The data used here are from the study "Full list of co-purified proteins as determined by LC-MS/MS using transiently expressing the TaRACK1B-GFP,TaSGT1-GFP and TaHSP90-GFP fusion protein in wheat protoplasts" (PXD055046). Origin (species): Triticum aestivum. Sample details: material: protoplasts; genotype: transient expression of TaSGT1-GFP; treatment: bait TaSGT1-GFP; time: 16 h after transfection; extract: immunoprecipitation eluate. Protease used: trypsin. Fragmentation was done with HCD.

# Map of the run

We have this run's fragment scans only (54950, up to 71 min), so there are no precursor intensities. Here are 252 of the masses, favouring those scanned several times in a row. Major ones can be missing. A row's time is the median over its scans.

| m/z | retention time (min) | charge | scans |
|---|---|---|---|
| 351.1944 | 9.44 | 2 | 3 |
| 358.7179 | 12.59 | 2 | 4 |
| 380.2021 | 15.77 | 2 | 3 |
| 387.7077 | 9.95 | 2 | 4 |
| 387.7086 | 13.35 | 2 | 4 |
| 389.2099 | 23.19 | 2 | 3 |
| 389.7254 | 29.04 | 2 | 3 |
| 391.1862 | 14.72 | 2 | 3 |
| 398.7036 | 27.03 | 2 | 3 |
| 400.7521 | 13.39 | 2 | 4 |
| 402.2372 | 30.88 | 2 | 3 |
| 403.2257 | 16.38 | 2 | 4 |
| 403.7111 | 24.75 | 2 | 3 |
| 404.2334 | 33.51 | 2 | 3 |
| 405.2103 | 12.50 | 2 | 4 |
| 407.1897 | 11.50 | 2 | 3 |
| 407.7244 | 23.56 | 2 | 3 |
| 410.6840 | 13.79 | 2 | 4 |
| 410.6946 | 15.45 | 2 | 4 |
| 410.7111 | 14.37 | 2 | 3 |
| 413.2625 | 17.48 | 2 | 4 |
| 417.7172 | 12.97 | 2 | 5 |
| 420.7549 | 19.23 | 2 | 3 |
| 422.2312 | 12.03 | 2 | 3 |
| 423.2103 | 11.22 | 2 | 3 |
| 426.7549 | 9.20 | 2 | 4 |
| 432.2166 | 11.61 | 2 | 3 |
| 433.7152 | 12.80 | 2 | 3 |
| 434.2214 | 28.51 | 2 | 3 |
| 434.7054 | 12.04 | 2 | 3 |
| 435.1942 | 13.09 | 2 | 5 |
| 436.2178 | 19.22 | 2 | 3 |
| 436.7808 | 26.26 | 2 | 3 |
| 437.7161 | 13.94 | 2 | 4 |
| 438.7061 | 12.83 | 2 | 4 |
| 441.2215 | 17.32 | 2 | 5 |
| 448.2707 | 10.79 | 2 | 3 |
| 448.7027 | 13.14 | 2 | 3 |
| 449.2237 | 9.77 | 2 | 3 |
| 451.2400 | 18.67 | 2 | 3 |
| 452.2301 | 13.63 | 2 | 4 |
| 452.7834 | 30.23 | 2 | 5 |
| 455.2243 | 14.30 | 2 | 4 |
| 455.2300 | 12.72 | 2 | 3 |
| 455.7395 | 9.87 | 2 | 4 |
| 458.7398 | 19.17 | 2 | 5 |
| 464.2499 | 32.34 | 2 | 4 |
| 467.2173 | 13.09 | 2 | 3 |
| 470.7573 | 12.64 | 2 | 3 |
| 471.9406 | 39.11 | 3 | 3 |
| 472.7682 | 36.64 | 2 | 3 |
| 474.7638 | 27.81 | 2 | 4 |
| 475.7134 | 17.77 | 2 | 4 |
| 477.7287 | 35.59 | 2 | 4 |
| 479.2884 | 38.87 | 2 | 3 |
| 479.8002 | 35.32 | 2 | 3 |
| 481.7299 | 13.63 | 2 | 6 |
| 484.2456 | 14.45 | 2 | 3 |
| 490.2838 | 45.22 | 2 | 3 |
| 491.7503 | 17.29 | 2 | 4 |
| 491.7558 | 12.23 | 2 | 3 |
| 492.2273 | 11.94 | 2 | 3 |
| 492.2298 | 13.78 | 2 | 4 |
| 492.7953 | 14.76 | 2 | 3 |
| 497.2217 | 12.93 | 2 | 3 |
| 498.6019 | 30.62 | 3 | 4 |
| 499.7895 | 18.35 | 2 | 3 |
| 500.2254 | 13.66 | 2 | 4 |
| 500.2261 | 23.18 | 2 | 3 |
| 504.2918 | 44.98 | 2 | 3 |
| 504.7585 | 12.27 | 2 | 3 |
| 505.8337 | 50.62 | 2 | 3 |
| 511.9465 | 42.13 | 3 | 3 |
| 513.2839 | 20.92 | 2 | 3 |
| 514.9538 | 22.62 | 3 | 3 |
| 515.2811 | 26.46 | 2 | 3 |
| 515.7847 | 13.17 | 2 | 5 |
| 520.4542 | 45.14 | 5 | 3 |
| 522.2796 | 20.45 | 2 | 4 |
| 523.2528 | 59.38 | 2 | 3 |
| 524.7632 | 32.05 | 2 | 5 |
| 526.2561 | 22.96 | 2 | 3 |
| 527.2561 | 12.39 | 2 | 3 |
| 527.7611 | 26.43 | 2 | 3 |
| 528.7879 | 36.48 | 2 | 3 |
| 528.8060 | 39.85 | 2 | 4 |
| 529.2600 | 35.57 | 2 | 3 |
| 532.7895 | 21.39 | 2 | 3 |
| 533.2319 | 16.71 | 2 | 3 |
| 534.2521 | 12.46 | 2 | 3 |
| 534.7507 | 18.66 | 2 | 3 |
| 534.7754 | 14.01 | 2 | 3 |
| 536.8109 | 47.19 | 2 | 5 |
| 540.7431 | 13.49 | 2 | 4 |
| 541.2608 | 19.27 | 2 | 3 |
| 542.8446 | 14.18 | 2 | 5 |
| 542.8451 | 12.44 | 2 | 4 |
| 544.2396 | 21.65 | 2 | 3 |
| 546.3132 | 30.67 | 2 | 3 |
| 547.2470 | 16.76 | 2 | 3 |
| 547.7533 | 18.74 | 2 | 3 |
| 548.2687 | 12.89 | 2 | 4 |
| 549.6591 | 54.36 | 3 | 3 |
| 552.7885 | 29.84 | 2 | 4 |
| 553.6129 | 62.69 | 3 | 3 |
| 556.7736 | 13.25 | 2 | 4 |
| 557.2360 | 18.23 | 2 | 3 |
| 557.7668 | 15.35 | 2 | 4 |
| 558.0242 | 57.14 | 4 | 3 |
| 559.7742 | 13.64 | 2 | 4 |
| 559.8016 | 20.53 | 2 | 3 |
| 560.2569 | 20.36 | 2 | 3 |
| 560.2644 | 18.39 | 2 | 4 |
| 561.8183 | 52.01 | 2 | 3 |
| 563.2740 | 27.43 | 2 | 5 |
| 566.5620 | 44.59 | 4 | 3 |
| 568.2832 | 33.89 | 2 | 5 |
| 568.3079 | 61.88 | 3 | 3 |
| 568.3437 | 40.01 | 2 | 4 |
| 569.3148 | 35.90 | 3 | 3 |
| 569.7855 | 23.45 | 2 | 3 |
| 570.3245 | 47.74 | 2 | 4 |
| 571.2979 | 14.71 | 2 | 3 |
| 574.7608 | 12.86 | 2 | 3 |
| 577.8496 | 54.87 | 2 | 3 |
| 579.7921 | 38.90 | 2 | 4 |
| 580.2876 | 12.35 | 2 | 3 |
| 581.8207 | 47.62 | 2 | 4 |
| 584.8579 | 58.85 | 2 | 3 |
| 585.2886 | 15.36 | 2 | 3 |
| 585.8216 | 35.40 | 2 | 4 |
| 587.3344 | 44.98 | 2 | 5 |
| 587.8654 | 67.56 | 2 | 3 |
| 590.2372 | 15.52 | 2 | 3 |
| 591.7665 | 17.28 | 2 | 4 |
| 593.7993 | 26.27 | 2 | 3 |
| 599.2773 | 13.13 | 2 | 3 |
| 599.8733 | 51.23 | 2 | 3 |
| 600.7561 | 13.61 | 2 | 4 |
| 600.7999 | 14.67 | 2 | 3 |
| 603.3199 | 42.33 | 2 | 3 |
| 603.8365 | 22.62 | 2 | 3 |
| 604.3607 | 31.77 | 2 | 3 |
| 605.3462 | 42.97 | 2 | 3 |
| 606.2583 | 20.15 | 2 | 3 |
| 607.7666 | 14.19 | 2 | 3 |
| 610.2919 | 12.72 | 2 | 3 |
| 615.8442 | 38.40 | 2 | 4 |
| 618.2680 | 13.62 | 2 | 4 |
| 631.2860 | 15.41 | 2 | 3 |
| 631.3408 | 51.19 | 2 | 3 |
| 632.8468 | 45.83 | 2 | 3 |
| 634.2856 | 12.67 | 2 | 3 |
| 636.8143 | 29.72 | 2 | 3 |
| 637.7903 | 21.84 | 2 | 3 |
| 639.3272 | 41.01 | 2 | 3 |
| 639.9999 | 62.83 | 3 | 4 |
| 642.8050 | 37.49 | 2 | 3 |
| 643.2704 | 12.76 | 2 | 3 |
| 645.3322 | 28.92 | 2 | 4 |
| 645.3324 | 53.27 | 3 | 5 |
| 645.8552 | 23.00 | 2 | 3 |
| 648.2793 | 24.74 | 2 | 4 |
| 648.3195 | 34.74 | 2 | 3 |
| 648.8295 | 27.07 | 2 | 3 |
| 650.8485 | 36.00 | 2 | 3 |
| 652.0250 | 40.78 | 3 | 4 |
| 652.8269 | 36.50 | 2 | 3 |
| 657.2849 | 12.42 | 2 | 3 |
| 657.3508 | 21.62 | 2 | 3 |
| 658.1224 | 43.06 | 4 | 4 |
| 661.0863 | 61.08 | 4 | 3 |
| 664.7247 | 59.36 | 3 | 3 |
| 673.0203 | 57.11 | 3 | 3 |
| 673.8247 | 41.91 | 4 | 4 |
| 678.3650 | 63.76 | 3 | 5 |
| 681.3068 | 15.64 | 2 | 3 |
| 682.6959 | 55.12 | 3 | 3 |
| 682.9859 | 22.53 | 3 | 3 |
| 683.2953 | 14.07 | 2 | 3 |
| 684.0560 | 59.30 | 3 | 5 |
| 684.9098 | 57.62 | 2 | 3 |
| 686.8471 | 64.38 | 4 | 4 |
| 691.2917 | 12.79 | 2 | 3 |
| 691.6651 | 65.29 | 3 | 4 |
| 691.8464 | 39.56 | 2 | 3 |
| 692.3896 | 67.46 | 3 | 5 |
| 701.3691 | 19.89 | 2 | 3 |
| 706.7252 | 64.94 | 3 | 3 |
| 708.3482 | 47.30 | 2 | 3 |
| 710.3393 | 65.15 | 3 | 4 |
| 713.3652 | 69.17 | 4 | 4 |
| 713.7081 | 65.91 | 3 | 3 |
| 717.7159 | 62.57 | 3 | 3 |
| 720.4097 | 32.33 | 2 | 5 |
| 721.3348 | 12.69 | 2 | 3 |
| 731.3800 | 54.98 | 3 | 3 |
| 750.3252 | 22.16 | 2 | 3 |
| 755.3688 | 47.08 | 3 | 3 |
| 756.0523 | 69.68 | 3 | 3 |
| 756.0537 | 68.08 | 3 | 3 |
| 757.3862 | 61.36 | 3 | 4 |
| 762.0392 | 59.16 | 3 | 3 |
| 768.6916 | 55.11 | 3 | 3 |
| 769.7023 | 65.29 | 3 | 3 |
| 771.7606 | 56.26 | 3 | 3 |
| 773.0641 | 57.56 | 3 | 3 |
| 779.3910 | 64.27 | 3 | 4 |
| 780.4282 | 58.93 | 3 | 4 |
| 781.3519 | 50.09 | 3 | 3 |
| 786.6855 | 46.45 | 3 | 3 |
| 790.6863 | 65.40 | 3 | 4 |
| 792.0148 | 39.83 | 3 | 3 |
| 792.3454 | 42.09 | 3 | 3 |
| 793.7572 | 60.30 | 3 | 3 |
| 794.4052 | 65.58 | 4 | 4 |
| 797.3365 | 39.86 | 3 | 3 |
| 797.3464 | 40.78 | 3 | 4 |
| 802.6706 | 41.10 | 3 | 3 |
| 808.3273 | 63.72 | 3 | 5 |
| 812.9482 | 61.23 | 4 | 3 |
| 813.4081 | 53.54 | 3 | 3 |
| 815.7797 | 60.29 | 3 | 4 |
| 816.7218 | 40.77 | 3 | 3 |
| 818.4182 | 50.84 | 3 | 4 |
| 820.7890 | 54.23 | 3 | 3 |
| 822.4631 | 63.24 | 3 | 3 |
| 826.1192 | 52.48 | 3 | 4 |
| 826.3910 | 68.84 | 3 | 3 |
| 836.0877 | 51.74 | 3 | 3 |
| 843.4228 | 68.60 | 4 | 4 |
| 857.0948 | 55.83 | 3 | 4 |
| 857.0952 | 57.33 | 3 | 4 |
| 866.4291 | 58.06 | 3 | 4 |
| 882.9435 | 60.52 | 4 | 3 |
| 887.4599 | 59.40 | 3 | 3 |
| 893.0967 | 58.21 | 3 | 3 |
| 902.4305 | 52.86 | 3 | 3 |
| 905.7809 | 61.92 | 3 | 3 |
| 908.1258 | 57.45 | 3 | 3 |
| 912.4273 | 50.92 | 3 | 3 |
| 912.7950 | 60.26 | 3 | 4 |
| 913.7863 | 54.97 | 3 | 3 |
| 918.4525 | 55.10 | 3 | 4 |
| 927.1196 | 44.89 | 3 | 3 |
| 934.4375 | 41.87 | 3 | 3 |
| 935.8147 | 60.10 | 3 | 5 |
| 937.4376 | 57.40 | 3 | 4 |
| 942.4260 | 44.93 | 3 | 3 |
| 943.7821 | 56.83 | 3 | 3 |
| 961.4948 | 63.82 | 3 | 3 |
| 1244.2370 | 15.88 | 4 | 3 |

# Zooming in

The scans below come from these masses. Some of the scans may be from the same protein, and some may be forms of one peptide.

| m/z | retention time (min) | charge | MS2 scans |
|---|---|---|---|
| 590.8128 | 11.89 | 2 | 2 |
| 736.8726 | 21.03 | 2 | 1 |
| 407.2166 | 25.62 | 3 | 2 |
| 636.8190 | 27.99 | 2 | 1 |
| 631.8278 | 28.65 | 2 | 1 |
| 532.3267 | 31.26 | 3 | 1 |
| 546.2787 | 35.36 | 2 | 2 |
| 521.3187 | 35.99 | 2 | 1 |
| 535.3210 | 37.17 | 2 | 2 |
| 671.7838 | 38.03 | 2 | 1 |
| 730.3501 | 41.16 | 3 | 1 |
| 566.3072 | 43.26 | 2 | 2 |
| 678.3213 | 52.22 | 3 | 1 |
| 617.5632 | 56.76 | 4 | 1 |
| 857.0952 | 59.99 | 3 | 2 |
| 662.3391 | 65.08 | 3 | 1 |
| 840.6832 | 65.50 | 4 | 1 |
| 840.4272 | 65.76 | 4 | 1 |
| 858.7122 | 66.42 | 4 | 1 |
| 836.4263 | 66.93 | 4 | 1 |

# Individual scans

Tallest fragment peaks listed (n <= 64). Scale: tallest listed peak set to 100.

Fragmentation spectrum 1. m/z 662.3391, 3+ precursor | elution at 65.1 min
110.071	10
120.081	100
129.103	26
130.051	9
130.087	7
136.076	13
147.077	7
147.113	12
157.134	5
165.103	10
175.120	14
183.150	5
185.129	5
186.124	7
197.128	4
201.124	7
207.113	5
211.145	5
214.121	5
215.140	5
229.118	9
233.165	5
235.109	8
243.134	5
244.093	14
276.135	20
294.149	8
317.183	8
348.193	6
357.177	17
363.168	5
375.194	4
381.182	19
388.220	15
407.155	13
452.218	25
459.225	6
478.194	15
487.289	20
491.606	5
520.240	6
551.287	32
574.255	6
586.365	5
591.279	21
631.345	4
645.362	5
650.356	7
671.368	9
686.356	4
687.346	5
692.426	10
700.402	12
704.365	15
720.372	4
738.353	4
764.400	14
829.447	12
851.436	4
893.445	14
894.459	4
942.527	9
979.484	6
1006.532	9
Interpretation: IDQYALFQLENVVASM[Oxidation]K [0.99]
Source protein: isoleucine--tRNA ligase (LOC123145743, A0A3B6QLD2)
Peak annotations: 120.081 F immonium; 129.103 y1-H2O+; 130.087 y1-NH3+; 136.076 Y immonium; 147.113 y1+; 157.134 int. AL-CO; 185.129 int. AL; 186.124 int. NV-CO; 201.124 a2+; 207.113 int. YA-CO; 214.121 int. NV; 215.140 int. LE-CO; 229.118 b2+; 235.109 int. YA; 243.134 int. LE; 244.093 int. DQ; 276.135 int. FQ; 294.149 y2+; 317.183 y3-CH4SO+; 348.193 int. YAL; 357.177 b3+; 363.168 y3-H2O+; 381.182 y3+; 388.220 y4-CH4SO+; 407.155 int. DQY; 452.218 y4+; 478.194 int. DQYA; 487.289 y5-CH4SO+; 520.240 b4+; 551.287 y5+; 574.255 b5-NH3+; 591.279 b5+; 650.356 y6+; 686.356 b6-H2O+; 700.402 y7-CH4SO+; 704.365 b6+; 764.400 y7+; 829.447 y8-CH4SO+; 851.436 b7+; 893.445 y8+; 942.527 y9-CH4SO+; 979.484 b8+; 1006.532 y9+

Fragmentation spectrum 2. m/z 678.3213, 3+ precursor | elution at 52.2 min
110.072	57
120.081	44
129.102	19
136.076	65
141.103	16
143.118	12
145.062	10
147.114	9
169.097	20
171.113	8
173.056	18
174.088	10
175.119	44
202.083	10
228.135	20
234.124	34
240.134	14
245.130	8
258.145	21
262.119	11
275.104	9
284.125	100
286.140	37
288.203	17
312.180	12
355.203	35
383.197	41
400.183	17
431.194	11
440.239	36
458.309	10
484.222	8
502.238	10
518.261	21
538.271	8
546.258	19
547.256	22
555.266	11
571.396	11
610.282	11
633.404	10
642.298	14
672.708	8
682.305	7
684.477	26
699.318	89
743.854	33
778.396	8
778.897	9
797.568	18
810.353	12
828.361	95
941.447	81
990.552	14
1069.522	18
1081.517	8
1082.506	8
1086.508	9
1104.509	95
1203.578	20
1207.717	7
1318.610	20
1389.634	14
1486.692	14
Interpretation: DGLNFPADVYLEGSDQHR [0.60]; DGLNFPADVYIEGSDQHR [0.30]
Source protein: isoleucine--tRNA ligase (LOC123145743, A0A3B6QLD2)
Peak annotations (top candidate): 110.072 H immonium; 120.081 F immonium; 136.076 Y immonium; 141.103 int. PA-CO; 143.118 int. GL-CO; 145.062 a2+; 169.097 int. PA; 171.113 int. GL; 173.056 b2+; 175.119 y1+; 228.135 int. LN; 234.124 int. NF-CO; 245.130 int. FP; 258.145 a3+; 262.119 int. NF; 284.125 int. PAD; 286.140 b3+; 312.180 y2+; 383.197 int. PADV; 400.183 b4+; 431.194 int. FPAD; 440.239 y3+; 546.258 int. PADVY; 547.256 b5+; 555.266 y4+; 642.298 y5+; 699.318 y6+; 743.854 y13++; 810.353 y7-H2O+; 828.361 y7+; 941.447 y8+; 1086.508 y9-H2O+; 1104.509 y9+; 1203.578 y10+; 1318.610 y11+; 1389.634 y12+; 1486.692 y13+

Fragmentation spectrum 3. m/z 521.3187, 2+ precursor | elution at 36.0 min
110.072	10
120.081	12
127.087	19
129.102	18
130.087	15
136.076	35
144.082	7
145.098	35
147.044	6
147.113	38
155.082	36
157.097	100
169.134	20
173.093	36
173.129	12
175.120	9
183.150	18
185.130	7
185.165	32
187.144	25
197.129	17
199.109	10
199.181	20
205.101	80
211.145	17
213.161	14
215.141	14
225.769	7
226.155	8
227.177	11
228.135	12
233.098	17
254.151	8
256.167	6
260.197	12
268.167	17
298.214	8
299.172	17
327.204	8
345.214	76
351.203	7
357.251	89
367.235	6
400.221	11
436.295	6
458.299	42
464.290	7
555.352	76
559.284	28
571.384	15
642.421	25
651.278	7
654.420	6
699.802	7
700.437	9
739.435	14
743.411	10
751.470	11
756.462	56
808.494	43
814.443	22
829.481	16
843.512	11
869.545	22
Interpretation: ATLNALTPIK [0.99]
Source protein: a variant or close relative of isoleucine--tRNA ligase (LOC123145743, A0A3B6QLD2)
Peak annotations: 129.102 y1-H2O+; 130.087 y1-NH3+; 145.098 a2+; 147.113 y1+; 155.082 b2-H2O+; 173.093 b2+; 260.197 y2+; 268.167 b3-H2O+; 299.172 int. LNA; 357.251 y3+; 400.221 b4+; 458.299 y4+; 571.384 y5+; 642.421 y6+; 739.435 y7-NH3+; 756.462 y7+; 869.545 y8+
Likely co-fragmented peptide: TMGPVPLPTK, 2+, precursor 520.79. Ions: 233.098 b2+; 345.214 y3+; 555.352 y5+; 654.420 y6+; 751.470 y7+; 808.494 y8+

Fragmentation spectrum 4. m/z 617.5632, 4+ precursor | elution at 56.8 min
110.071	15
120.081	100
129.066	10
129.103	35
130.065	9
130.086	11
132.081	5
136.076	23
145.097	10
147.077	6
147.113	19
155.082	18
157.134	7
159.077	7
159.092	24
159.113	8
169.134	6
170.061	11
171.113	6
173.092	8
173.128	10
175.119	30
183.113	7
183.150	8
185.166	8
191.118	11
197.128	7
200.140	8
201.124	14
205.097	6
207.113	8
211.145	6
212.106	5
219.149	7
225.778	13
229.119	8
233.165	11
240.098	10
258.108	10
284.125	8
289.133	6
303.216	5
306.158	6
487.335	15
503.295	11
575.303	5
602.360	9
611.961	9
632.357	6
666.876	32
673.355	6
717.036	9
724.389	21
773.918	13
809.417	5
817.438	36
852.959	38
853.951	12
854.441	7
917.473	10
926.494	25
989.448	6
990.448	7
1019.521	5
Interpretation: ATEQWFASVDGFRDAALDAIKR [0.99]
Source protein: isoleucine--tRNA ligase (LOC123145743, A0A3B6QLD2)
Peak annotations: 120.081 F immonium; 145.097 a2+; 155.082 b2-H2O+; 159.077 int. AS; 159.092 W immonium; 173.092 b2+; 175.119 y1+; 200.140 y3-NH3++; 201.124 int. LD-CO; 205.097 int. GF; 229.119 int. LD; 240.098 int. EQ-H2O; 258.108 int. EQ; 284.125 b3-H2O+; 303.216 y2+; 487.335 y4+; 602.360 y5+; 666.876 y12++; 724.389 y13++; 773.918 y14++; 817.438 y15++; 852.959 y16++; 917.473 y17-H2O++; 926.494 y17++; 1019.521 y18++

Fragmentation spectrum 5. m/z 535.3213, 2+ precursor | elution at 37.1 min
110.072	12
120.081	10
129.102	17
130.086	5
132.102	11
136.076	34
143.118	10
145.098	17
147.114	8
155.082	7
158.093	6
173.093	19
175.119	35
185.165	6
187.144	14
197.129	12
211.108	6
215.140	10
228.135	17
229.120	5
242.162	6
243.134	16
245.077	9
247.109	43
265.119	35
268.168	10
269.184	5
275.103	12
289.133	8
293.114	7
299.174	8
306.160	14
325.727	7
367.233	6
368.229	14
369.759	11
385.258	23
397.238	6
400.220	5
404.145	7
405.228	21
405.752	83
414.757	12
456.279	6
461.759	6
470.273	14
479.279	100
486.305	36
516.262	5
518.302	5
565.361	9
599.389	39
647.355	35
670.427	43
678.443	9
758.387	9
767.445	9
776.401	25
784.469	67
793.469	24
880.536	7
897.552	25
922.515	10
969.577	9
Interpretation: ATLNALTPIR [0.99]
Source protein: isoleucine--tRNA ligase (LOC123145743, A0A3B6QLD2)
Peak annotations: 145.098 a2+; 155.082 b2-H2O+; 158.093 y1-NH3+; 173.093 b2+; 175.119 y1+; 268.168 b3-H2O+; 299.174 int. LNA; 368.229 y3-NH3+; 385.258 y3+; 400.220 b4+; 486.305 y4+; 599.389 y5+; 670.427 y6+; 767.445 y7-NH3+; 784.469 y7+; 897.552 y8+

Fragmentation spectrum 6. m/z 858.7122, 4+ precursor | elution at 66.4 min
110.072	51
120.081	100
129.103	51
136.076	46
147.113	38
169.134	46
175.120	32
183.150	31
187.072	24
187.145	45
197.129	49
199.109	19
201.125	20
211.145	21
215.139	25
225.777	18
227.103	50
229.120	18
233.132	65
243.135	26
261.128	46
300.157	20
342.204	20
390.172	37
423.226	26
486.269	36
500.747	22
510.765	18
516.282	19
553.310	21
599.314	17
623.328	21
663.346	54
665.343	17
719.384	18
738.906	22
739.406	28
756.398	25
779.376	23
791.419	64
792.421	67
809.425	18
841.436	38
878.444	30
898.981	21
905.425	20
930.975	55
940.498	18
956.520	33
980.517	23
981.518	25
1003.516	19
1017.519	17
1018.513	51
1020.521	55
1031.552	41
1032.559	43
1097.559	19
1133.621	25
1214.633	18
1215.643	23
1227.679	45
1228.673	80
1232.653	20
Interpretation: unknown

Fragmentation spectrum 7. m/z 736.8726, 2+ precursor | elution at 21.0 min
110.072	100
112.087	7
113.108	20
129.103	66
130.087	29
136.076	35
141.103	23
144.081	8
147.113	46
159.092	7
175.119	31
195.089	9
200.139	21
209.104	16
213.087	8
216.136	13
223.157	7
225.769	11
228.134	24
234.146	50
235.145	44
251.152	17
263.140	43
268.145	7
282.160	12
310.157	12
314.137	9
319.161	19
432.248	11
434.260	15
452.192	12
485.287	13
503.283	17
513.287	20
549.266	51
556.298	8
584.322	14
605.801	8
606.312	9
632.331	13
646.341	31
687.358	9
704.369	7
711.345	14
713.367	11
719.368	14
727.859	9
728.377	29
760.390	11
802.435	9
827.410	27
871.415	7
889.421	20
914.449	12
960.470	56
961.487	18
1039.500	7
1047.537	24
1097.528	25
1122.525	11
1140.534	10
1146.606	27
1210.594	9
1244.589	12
Interpretation: VYLHAENPDTVSK [0.99]
Source protein: isoleucine--tRNA ligase (LOC123145743, A0A3B6QLD2)
Peak annotations: 110.072 H immonium; 129.103 y1-H2O+; 130.087 y1-NH3+; 136.076 Y immonium; 147.113 y1+; 209.104 int. HA; 213.087 int. PD; 216.136 y2-H2O+; 223.157 int. LH-CO; 234.146 y2+; 235.145 a2+; 251.152 int. LH; 263.140 b2+; 314.137 int. PDT; 434.260 y4+; 452.192 int. HAEN; 485.287 a4+; 513.287 b4+; 549.266 y10++; 584.322 b5+; 605.801 y11++; 646.341 y6+; 713.367 b6+; 727.859 prec-H2O++; 760.390 y7+; 827.410 b7+; 871.415 y8-H2O+; 889.421 y8+; 960.470 y9+; 1039.500 b9+; 1097.528 y10+; 1122.525 b10-H2O+; 1140.534 b10+; 1210.594 y11+

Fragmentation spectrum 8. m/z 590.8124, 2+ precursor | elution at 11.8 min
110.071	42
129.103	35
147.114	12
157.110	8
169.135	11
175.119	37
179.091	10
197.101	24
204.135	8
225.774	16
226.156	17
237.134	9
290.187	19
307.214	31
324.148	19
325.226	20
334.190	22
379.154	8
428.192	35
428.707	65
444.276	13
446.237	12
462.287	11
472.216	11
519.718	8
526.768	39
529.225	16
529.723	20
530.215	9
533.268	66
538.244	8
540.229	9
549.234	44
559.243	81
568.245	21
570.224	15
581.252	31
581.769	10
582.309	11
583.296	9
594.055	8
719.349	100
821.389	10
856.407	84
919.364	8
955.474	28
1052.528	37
Interpretation: KPVHWSPSSR [0.99]
Source protein: isoleucine--tRNA ligase (LOC123145743, A0A3B6QLD2)
Peak annotations: 110.071 H immonium; 157.110 y1-H2O+; 175.119 y1+; 226.156 b2+; 237.134 int. VH; 307.214 b3-H2O+; 324.148 int. HW; 325.226 b3+; 334.190 int. PVH; 428.707 y7++; 444.276 b4-H2O+; 446.237 y4+; 462.287 b4+; 526.768 y9++; 533.268 y5+; 582.309 prec-NH3++; 719.349 y6+; 856.407 y7+; 955.474 y8+; 1052.528 y9+

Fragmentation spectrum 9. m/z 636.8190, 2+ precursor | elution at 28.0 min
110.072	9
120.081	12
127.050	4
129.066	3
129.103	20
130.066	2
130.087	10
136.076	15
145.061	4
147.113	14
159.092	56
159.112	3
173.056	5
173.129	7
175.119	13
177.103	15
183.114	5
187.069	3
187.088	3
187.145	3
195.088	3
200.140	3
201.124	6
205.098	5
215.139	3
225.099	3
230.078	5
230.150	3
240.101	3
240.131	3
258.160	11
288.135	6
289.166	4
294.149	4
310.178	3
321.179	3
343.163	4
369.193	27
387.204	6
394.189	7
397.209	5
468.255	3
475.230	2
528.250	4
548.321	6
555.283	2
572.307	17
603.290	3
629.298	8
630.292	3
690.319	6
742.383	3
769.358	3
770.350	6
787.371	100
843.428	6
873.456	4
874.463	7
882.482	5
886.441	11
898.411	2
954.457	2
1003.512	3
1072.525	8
Interpretation: VTWVPSQGENR [0.99]
Source protein: isoleucine--tRNA ligase (LOC123145743, A0A3B6QLD2)
Peak annotations: 159.092 W immonium; 173.129 a2+; 175.119 y1+; 183.114 b2-H2O+; 201.124 b2+; 288.135 int. TW; 289.166 y2+; 369.193 b3-H2O+; 387.204 b3+; 394.189 y7++; 475.230 y4+; 528.250 y9-NH3++; 603.290 y5+; 690.319 y6+; 769.358 y7-H2O+; 770.350 y7-NH3+; 787.371 y7+; 886.441 y8+; 1072.525 y9+

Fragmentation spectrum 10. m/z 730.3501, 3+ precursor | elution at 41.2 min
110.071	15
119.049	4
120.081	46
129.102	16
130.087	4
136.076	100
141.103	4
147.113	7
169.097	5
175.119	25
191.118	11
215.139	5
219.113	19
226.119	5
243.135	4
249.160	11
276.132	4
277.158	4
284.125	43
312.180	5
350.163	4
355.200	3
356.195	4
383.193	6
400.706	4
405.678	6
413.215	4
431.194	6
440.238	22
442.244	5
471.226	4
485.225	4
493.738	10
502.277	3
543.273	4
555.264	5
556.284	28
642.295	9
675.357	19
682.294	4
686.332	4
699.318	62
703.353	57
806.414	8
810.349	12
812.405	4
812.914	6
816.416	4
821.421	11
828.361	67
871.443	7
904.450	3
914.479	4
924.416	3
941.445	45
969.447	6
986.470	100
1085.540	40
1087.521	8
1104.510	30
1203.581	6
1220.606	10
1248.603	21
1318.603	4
Interpretation: RDGLNFPADVYLEGSDQHR [0.65]; RDGLNFPADVYIEGSDQHR [0.30]
Source protein: isoleucine--tRNA ligase (LOC123145743, A0A3B6QLD2)
Peak annotations (top candidate): 110.071 H immonium; 120.081 F immonium; 136.076 Y immonium; 141.103 int. PA-CO; 169.097 int. PA; 175.119 y1+; 215.139 int. LE-CO; 243.135 int. LE; 284.125 int. PAD; 312.180 y2+; 350.163 y6++; 383.193 int. PADV; 400.706 b7++; 405.678 y7-H2O++; 431.194 int. FPAD; 440.238 y3+; 442.244 b4+; 471.226 y8++; 485.225 b9-NH3++; 493.738 b9++; 543.273 b10++; 555.264 y4+; 556.284 b5+; 642.295 y5+; 675.357 a6+; 682.294 y6-NH3+; 686.332 b6-NH3+; 699.318 y6+; 703.353 b6+; 810.349 y7-H2O+; 828.361 y7+; 871.443 b8+; 924.416 y8-NH3+; 941.445 y8+; 969.447 b9-NH3+; 986.470 b9+; 1085.540 b10+; 1104.510 y9+; 1203.581 y10+; 1220.606 a11+; 1248.603 b11+; 1318.603 y11+

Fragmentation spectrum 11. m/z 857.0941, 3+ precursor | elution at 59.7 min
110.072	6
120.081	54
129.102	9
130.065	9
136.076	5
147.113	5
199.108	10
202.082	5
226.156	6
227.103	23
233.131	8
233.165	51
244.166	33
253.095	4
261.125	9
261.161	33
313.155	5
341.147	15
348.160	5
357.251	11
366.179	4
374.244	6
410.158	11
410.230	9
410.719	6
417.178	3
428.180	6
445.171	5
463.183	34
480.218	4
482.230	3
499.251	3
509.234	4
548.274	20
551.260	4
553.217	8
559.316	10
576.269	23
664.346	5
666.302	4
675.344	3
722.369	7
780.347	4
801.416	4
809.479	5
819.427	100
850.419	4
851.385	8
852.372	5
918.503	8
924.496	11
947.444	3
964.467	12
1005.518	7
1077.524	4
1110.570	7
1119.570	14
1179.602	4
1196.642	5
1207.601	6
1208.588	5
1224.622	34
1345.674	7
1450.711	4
Interpretation: FLLANLHDWNPENSVPYSDLPK [0.99]
Source protein: isoleucine--tRNA ligase (LOC123145743, A0A3B6QLD2)
Peak annotations: 110.072 H immonium; 120.081 F immonium; 129.102 y1-H2O+; 136.076 Y immonium; 147.113 y1+; 199.108 int. PE-CO; 202.082 int. NS; 226.156 y2-H2O+; 227.103 int. PE; 233.131 int. PY-CO; 233.165 a2+; 244.166 y2+; 253.095 int. HD; 261.125 int. PY; 261.161 b2+; 341.147 int. NPE; 357.251 y3+; 366.179 int. LHD; 374.244 b3+; 428.180 int. PENS; 463.183 int. PYSD; 480.218 int. NLHD; 553.217 int. HDWN; 559.316 b5+; 576.269 int. PYSDL; 722.369 y6+; 801.416 y7-H2O+; 809.479 b7+; 819.427 y7+; 918.503 y8+; 924.496 b8+; 1005.518 y9+; 1110.570 b9+; 1119.570 y10+; 1207.601 b10-NH3+; 1224.622 b10+; 1345.674 y12+; 1450.711 b12+

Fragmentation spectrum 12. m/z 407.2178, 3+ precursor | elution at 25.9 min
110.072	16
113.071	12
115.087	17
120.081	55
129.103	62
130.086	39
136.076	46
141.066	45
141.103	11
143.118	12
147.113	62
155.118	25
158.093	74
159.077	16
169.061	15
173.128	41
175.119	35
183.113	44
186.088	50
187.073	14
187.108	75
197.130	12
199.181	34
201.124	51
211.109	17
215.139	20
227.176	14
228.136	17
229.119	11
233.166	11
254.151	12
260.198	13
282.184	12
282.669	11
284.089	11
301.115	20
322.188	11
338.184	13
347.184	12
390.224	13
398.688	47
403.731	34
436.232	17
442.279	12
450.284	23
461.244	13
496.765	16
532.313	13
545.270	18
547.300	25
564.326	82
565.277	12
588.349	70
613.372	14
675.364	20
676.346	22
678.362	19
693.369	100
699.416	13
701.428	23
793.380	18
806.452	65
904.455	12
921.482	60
Interpretation: LNADLENFRK [0.99]
Source protein: GrpE protein homolog (CAMPLR22A2D_LOCUS3036, A0A7H4LII6)
Peak annotations: 120.081 F immonium; 129.103 y1-H2O+; 130.086 y1-NH3+; 147.113 y1+; 211.109 b2-NH3+; 228.136 b2+; 282.669 y4++; 301.115 int. NAD; 338.184 y5-H2O++; 403.731 y6++; 450.284 y3+; 461.244 y7++; 496.765 y8++; 545.270 y9-NH3++; 547.300 y4-NH3+; 564.326 y4+; 675.364 y5-H2O+; 676.346 y5-NH3+; 693.369 y5+; 806.452 y6+; 904.455 y7-NH3+; 921.482 y7+

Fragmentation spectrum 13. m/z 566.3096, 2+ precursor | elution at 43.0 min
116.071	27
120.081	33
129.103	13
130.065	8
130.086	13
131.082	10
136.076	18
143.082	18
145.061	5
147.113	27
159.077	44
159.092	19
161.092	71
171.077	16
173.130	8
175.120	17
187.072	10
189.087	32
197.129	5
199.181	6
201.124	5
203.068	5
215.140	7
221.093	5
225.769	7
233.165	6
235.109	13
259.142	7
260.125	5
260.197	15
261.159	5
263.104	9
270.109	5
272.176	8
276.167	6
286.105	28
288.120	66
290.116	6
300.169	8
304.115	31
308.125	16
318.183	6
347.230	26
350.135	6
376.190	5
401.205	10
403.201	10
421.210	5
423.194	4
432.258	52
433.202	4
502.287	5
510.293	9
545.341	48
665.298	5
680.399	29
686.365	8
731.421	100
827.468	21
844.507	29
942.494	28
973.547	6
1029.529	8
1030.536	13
Interpretation: TGEIWIGVTR [0.99]
Source protein: isoleucine--tRNA ligase (LOC123145743, A0A3B6QLD2)
Peak annotations: 131.082 a2+; 159.077 b2+; 159.092 W immonium; 173.130 int. VT-CO; 175.120 y1+; 187.072 int. GE; 201.124 int. VT; 259.142 y2-NH3+; 260.125 a3+; 270.109 b3-H2O+; 272.176 int. IW-CO; 276.167 y2+; 288.120 b3+; 300.169 int. IW; 401.205 b4+; 432.258 y4+; 545.341 y5+; 731.421 y6+; 844.507 y7+; 973.547 y8+

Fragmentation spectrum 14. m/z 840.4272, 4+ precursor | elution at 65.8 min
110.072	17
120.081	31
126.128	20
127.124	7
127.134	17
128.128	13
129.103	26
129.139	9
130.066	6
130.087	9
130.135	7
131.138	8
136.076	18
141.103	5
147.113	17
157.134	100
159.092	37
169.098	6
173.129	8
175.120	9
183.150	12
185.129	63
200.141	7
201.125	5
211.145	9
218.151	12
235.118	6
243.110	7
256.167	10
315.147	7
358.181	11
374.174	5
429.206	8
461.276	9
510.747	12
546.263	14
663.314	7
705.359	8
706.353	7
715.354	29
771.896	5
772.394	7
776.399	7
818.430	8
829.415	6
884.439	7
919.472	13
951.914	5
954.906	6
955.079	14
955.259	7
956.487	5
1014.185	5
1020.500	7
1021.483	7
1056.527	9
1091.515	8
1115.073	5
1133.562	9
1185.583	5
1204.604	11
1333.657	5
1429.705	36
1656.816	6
Interpretation: AIAPIM[Oxidation]PHLAEDIWQNLPFEHTLEDGSVAK [0.90]
Source protein: isoleucine--tRNA ligase (LOC123145743, A0A3B6QLD2)
Peak annotations: 110.072 H immonium; 120.081 F immonium; 129.103 y1-H2O+; 130.087 y1-NH3+; 141.103 int. AP-CO; 147.113 y1+; 157.134 a2+; 159.092 W immonium; 169.098 int. AP; 183.150 int. PI-CO; 185.129 b2+; 200.141 y2-H2O+; 201.125 y2-NH3+; 211.145 int. PI; 218.151 y2+; 235.118 int. PH; 243.110 int. QN; 256.167 b3+; 315.147 int. WQ; 358.181 int. PIM[Oxidation]; 374.174 int. PFE; 461.276 y5+; 663.314 int. PHLAED; 706.353 y13-H2O++; 715.354 y13++; 771.896 y14++; 772.394 y14++ isotope; 818.430 y8+; 884.439 y16-NH3++; 919.472 y9+; 956.487 b17-H2O++; 1056.527 y10+; 1185.583 y11+; 1429.705 y13+; 1656.816 y15+

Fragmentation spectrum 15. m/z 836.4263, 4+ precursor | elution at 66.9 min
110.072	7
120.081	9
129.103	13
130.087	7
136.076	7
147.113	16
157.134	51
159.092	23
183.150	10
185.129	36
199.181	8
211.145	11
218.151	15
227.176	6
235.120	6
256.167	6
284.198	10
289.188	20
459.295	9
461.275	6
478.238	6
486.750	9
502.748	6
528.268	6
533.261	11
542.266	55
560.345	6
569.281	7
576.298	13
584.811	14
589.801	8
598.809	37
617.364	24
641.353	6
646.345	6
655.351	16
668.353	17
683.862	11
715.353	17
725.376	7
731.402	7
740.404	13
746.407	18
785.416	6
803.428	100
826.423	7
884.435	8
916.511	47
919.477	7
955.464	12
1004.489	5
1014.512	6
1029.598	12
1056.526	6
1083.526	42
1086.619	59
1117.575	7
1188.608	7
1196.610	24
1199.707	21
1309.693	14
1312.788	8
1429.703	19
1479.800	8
Relative to scan 14, this peptide measures about 16.00 Da lighter. Recurring here: that scan's b3+, y1+, y2+, y5+, y9+, y10+, y13+ and y13++.
Interpretation: AIAPIMPHLAEDIWQNLPFEHTLEDGSVAK [0.90]
Source protein: isoleucine--tRNA ligase (LOC123145743, A0A3B6QLD2)
Peak annotations: 110.072 H immonium; 120.081 F immonium; 129.103 y1-H2O+; 130.087 y1-NH3+; 147.113 y1+; 157.134 a2+; 159.092 W immonium; 185.129 b2+; 218.151 y2+; 256.167 b3+; 461.275 y5+; 576.298 y6+; 715.353 y13++; 884.435 y16-NH3++; 919.477 y9+; 1056.526 y10+; 1429.703 y13+

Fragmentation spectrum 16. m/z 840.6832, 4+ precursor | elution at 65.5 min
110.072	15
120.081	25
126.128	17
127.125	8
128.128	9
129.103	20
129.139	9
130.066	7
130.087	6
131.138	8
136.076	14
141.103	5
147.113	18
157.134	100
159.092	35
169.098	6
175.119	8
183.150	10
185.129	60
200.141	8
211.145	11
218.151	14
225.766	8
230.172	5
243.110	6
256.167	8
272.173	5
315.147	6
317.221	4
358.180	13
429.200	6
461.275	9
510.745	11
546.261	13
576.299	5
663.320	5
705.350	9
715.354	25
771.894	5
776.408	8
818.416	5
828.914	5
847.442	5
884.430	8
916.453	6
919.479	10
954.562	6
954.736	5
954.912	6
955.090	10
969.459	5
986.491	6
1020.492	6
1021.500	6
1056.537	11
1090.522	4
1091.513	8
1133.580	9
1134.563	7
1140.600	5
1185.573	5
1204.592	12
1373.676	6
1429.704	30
Interpretation: AIAPIM[Oxidation]PHLAEDIWQNLPFEHTLEDGSVAK selected as M+1 [0.75]
Source protein: isoleucine--tRNA ligase (LOC123145743, A0A3B6QLD2), if the peptide is right
Peak annotations: 110.072 H immonium; 120.081 F immonium; 129.103 y1-H2O+; 130.087 y1-NH3+; 141.103 int. AP-CO; 147.113 y1+; 157.134 a2+; 159.092 W immonium; 169.098 int. AP; 183.150 int. PI-CO; 185.129 b2+; 200.141 y2-H2O+; 211.145 int. PI; 218.151 y2+; 243.110 int. QN; 256.167 b3+; 315.147 int. WQ; 317.221 y3+; 358.180 int. PIM[Oxidation]; 429.200 int. LAED; 461.275 y5+; 576.299 y6+; 705.350 y7+; 715.354 y13++; 771.894 y14++; 818.416 y8+; 828.914 y15++; 847.442 b8+; 884.430 y16-NH3++; 919.479 y9+; 1056.537 y10+; 1091.513 y19-NH3++; 1185.573 y11+; 1373.676 y24++; 1429.704 y13+

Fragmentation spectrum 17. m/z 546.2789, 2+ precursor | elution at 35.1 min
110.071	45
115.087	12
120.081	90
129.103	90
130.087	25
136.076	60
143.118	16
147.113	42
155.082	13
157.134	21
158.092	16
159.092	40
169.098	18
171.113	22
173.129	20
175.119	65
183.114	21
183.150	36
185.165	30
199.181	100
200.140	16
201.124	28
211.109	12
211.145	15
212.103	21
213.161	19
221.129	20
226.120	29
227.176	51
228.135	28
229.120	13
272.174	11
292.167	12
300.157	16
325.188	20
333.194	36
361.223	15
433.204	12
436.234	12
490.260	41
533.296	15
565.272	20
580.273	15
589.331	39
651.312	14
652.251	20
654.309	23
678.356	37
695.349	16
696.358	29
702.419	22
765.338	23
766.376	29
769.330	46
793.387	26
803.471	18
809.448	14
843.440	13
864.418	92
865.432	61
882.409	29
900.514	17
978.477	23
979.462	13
Compared with scan 12, this peptide measures about 128.09 Da lighter. Shared peaks include scan 12's b2+. Moved by the same mass: scan 12's y4+ to 436.234 (y3+ here), y5+ to 565.272 (y4+ here), y6+ to 678.356 (y5+ here), y7+ to 793.387 (y6+ here).
Interpretation: LNADLENFR [0.99]
Source protein: GrpE protein homolog (CAMPLR22A2D_LOCUS3036, A0A7H4LII6)
Peak annotations: 120.081 F immonium; 158.092 y1-NH3+; 175.119 y1+; 200.140 a2+; 211.109 b2-NH3+; 228.135 b2+; 300.157 int. ADL; 436.234 y3+; 565.272 y4+; 678.356 y5+; 793.387 y6+; 864.418 y7+; 978.477 y8+

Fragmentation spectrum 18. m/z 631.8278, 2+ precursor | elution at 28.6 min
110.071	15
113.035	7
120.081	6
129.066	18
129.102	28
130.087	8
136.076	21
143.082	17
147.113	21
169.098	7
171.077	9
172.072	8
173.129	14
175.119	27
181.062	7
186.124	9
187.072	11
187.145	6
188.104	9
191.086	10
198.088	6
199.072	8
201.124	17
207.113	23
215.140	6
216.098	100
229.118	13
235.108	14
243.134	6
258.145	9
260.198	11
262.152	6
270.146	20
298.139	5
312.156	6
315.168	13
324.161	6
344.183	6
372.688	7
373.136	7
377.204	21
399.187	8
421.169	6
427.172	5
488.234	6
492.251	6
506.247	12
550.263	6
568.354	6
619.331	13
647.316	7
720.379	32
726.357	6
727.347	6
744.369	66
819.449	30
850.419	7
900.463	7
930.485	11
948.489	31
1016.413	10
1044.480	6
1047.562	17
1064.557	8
Interpretation: TNVEVTLETEK [0.99]
Source protein: GrpE protein homolog (CAMPLR22A2D_LOCUS3036, A0A7H4LII6)
Peak annotations: 129.102 y1-H2O+; 130.087 y1-NH3+; 147.113 y1+; 173.129 int. VT-CO; 187.145 int. TL-CO; 188.104 a2+; 198.088 b2-H2O+; 199.072 b2-NH3+; 201.124 int. VT; 215.140 int. TL; 216.098 b2+; 229.118 int. VE; 243.134 int. LE; 258.145 y2-H2O+; 298.139 b3-NH3+; 315.168 b3+; 344.183 int. TLE; 377.204 y3+; 488.234 y4-H2O+; 506.247 y4+; 619.331 y5+; 720.379 y6+; 819.449 y7+; 930.485 y8-H2O+; 948.489 y8+; 1047.562 y9+

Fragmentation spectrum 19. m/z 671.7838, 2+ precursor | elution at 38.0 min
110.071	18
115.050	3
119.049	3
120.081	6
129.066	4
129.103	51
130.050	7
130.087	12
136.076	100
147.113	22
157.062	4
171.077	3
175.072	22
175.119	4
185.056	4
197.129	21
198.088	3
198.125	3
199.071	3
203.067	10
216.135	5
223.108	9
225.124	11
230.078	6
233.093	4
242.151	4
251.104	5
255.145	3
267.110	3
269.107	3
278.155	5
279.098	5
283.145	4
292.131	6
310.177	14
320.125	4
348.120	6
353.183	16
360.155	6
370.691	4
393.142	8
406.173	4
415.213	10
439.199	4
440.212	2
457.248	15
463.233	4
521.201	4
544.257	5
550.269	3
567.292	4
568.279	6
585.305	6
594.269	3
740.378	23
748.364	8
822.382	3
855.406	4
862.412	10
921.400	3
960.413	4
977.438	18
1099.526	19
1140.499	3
Interpretation: DSYDNYQFYK [0.99]
Source protein: isoleucine--tRNA ligase (LOC123145743, A0A3B6QLD2)
Peak annotations: 120.081 F immonium; 129.103 y1-H2O+; 130.087 y1-NH3+; 136.076 Y immonium; 147.113 y1+; 175.072 a2+; 185.056 b2-H2O+; 203.067 b2+; 223.108 int. SY-CO; 230.078 int. DN; 233.093 int. SY-H2O; 251.104 int. SY; 279.098 int. YD; 292.131 int. YQ; 310.177 y2+; 348.120 b3-H2O+; 393.142 int. YDN; 406.173 int. NYQ; 439.199 int. YQF; 457.248 y3+; 521.201 int. DNYQ; 567.292 y4-H2O+; 568.279 y4-NH3+; 585.305 y4+; 748.364 y5+; 862.412 y6+; 960.413 y7-NH3+; 977.438 y7+; 1140.499 y8+

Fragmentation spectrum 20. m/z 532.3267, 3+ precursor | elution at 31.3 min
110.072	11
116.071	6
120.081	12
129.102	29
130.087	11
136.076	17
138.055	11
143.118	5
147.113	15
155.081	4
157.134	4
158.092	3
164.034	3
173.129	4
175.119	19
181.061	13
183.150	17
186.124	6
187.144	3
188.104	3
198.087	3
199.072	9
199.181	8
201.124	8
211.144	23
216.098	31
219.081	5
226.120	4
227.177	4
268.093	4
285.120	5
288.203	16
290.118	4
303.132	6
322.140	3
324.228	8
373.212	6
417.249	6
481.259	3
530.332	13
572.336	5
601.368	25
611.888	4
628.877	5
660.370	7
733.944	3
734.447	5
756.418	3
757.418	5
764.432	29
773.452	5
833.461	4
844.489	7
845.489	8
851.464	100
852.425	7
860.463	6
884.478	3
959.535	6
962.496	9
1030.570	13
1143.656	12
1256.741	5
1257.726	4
Interpretation: KPLILAVARPYPEK [0.99]
Source protein: Sucrose-phosphate synthase (LOC123149544, A0A3B6RNZ5)
Peak annotations: 129.102 y1-H2O+; 130.087 y1-NH3+; 136.076 Y immonium; 147.113 y1+; 373.212 y3+; 572.336 y10++; 611.888 b11++; 628.877 y11++; 733.944 y13++; 734.447 y13++ isotope; 860.463 y7+; 959.535 y8+; 1030.570 y9+; 1143.656 y10+; 1256.741 y11+

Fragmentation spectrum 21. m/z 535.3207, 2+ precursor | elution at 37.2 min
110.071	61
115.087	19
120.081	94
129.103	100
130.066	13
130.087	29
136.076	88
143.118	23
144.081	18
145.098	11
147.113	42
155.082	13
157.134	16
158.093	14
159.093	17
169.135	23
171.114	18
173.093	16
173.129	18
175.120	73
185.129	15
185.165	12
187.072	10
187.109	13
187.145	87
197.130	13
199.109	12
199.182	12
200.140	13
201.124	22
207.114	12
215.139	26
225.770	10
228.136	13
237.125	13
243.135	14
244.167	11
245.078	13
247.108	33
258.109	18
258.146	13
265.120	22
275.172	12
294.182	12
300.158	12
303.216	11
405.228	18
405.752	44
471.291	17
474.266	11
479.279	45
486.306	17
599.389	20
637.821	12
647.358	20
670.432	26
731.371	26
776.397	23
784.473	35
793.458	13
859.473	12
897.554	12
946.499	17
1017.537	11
Same precursor as scan 5 and at about the same time. Shared peaks include scan 5's b2+, y1+, y4+, y5+, y6+, y7+ and y8+.
Interpretation: ATLNALTPIR [0.99]
Source protein: isoleucine--tRNA ligase (LOC123145743, A0A3B6QLD2)
Peak annotations: 145.098 a2+; 155.082 b2-H2O+; 158.093 y1-NH3+; 173.093 b2+; 175.120 y1+; 486.306 y4+; 599.389 y5+; 670.432 y6+; 784.473 y7+; 897.554 y8+

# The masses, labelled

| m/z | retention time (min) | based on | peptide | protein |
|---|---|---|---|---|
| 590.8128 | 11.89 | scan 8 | KPVHWSPSSR | isoleucine--tRNA ligase (A0A3B6QLD2) |
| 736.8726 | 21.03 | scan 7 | VYLHAENPDTVSK | isoleucine--tRNA ligase (A0A3B6QLD2) |
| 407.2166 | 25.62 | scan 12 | LNADLENFRK | GrpE protein homolog (A0A7H4LII6) |
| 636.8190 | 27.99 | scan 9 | VTWVPSQGENR | isoleucine--tRNA ligase (A0A3B6QLD2) |
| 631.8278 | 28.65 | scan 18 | TNVEVTLETEK | GrpE protein homolog (A0A7H4LII6) |
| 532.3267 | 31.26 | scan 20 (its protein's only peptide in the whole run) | KPLILAVARPYPEK | Sucrose-phosphate synthase (A0A3B6RNZ5) (rests on one peptide) |
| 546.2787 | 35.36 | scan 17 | LNADLENFR | GrpE protein homolog (A0A7H4LII6) |
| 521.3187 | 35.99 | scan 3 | ATLNALTPIK | a variant or close relative of isoleucine--tRNA ligase (A0A3B6QLD2) |
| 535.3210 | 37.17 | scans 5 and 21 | ATLNALTPIR | isoleucine--tRNA ligase (A0A3B6QLD2) |
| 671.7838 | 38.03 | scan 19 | DSYDNYQFYK | isoleucine--tRNA ligase (A0A3B6QLD2) |
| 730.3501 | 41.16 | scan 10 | RDGLNFPADVYLEGSDQHR (I or L uncertain) | isoleucine--tRNA ligase (A0A3B6QLD2) |
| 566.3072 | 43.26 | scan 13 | TGEIWIGVTR | isoleucine--tRNA ligase (A0A3B6QLD2) |
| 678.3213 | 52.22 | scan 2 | DGLNFPADVYLEGSDQHR (I or L uncertain) | isoleucine--tRNA ligase (A0A3B6QLD2) |
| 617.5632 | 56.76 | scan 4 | ATEQWFASVDGFRDAALDAIKR | isoleucine--tRNA ligase (A0A3B6QLD2) |
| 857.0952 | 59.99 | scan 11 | FLLANLHDWNPENSVPYSDLPK | isoleucine--tRNA ligase (A0A3B6QLD2) |
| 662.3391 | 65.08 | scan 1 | IDQYALFQLENVVASM[Oxidation]K | isoleucine--tRNA ligase (A0A3B6QLD2) |
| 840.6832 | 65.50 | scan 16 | AIAPIM[Oxidation]PHLAEDIWQNLPFEHTLEDGSVAK selected as M+1 (uncertain) | isoleucine--tRNA ligase (A0A3B6QLD2), if the peptide is right |
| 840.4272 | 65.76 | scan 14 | AIAPIM[Oxidation]PHLAEDIWQNLPFEHTLEDGSVAK | isoleucine--tRNA ligase (A0A3B6QLD2) |
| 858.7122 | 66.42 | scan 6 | not assigned | - |
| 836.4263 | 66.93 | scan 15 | AIAPIMPHLAEDIWQNLPFEHTLEDGSVAK | isoleucine--tRNA ligase (A0A3B6QLD2) |

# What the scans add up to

- Scans 1, 2, 3, 4, 5, 7, 8, 9, 10, 11, 13, 14, 15, 19 and 21: 13 peptides of isoleucine--tRNA ligase (LOC123145743, A0A3B6QLD2) or of its close relatives. Scan 16 may belong here too.
- Scans 12, 17 and 18: 3 peptides of GrpE protein homolog (CAMPLR22A2D_LOCUS3036, A0A7H4LII6). These scans cover residues 184-193 and 224-234 of its 338 residues.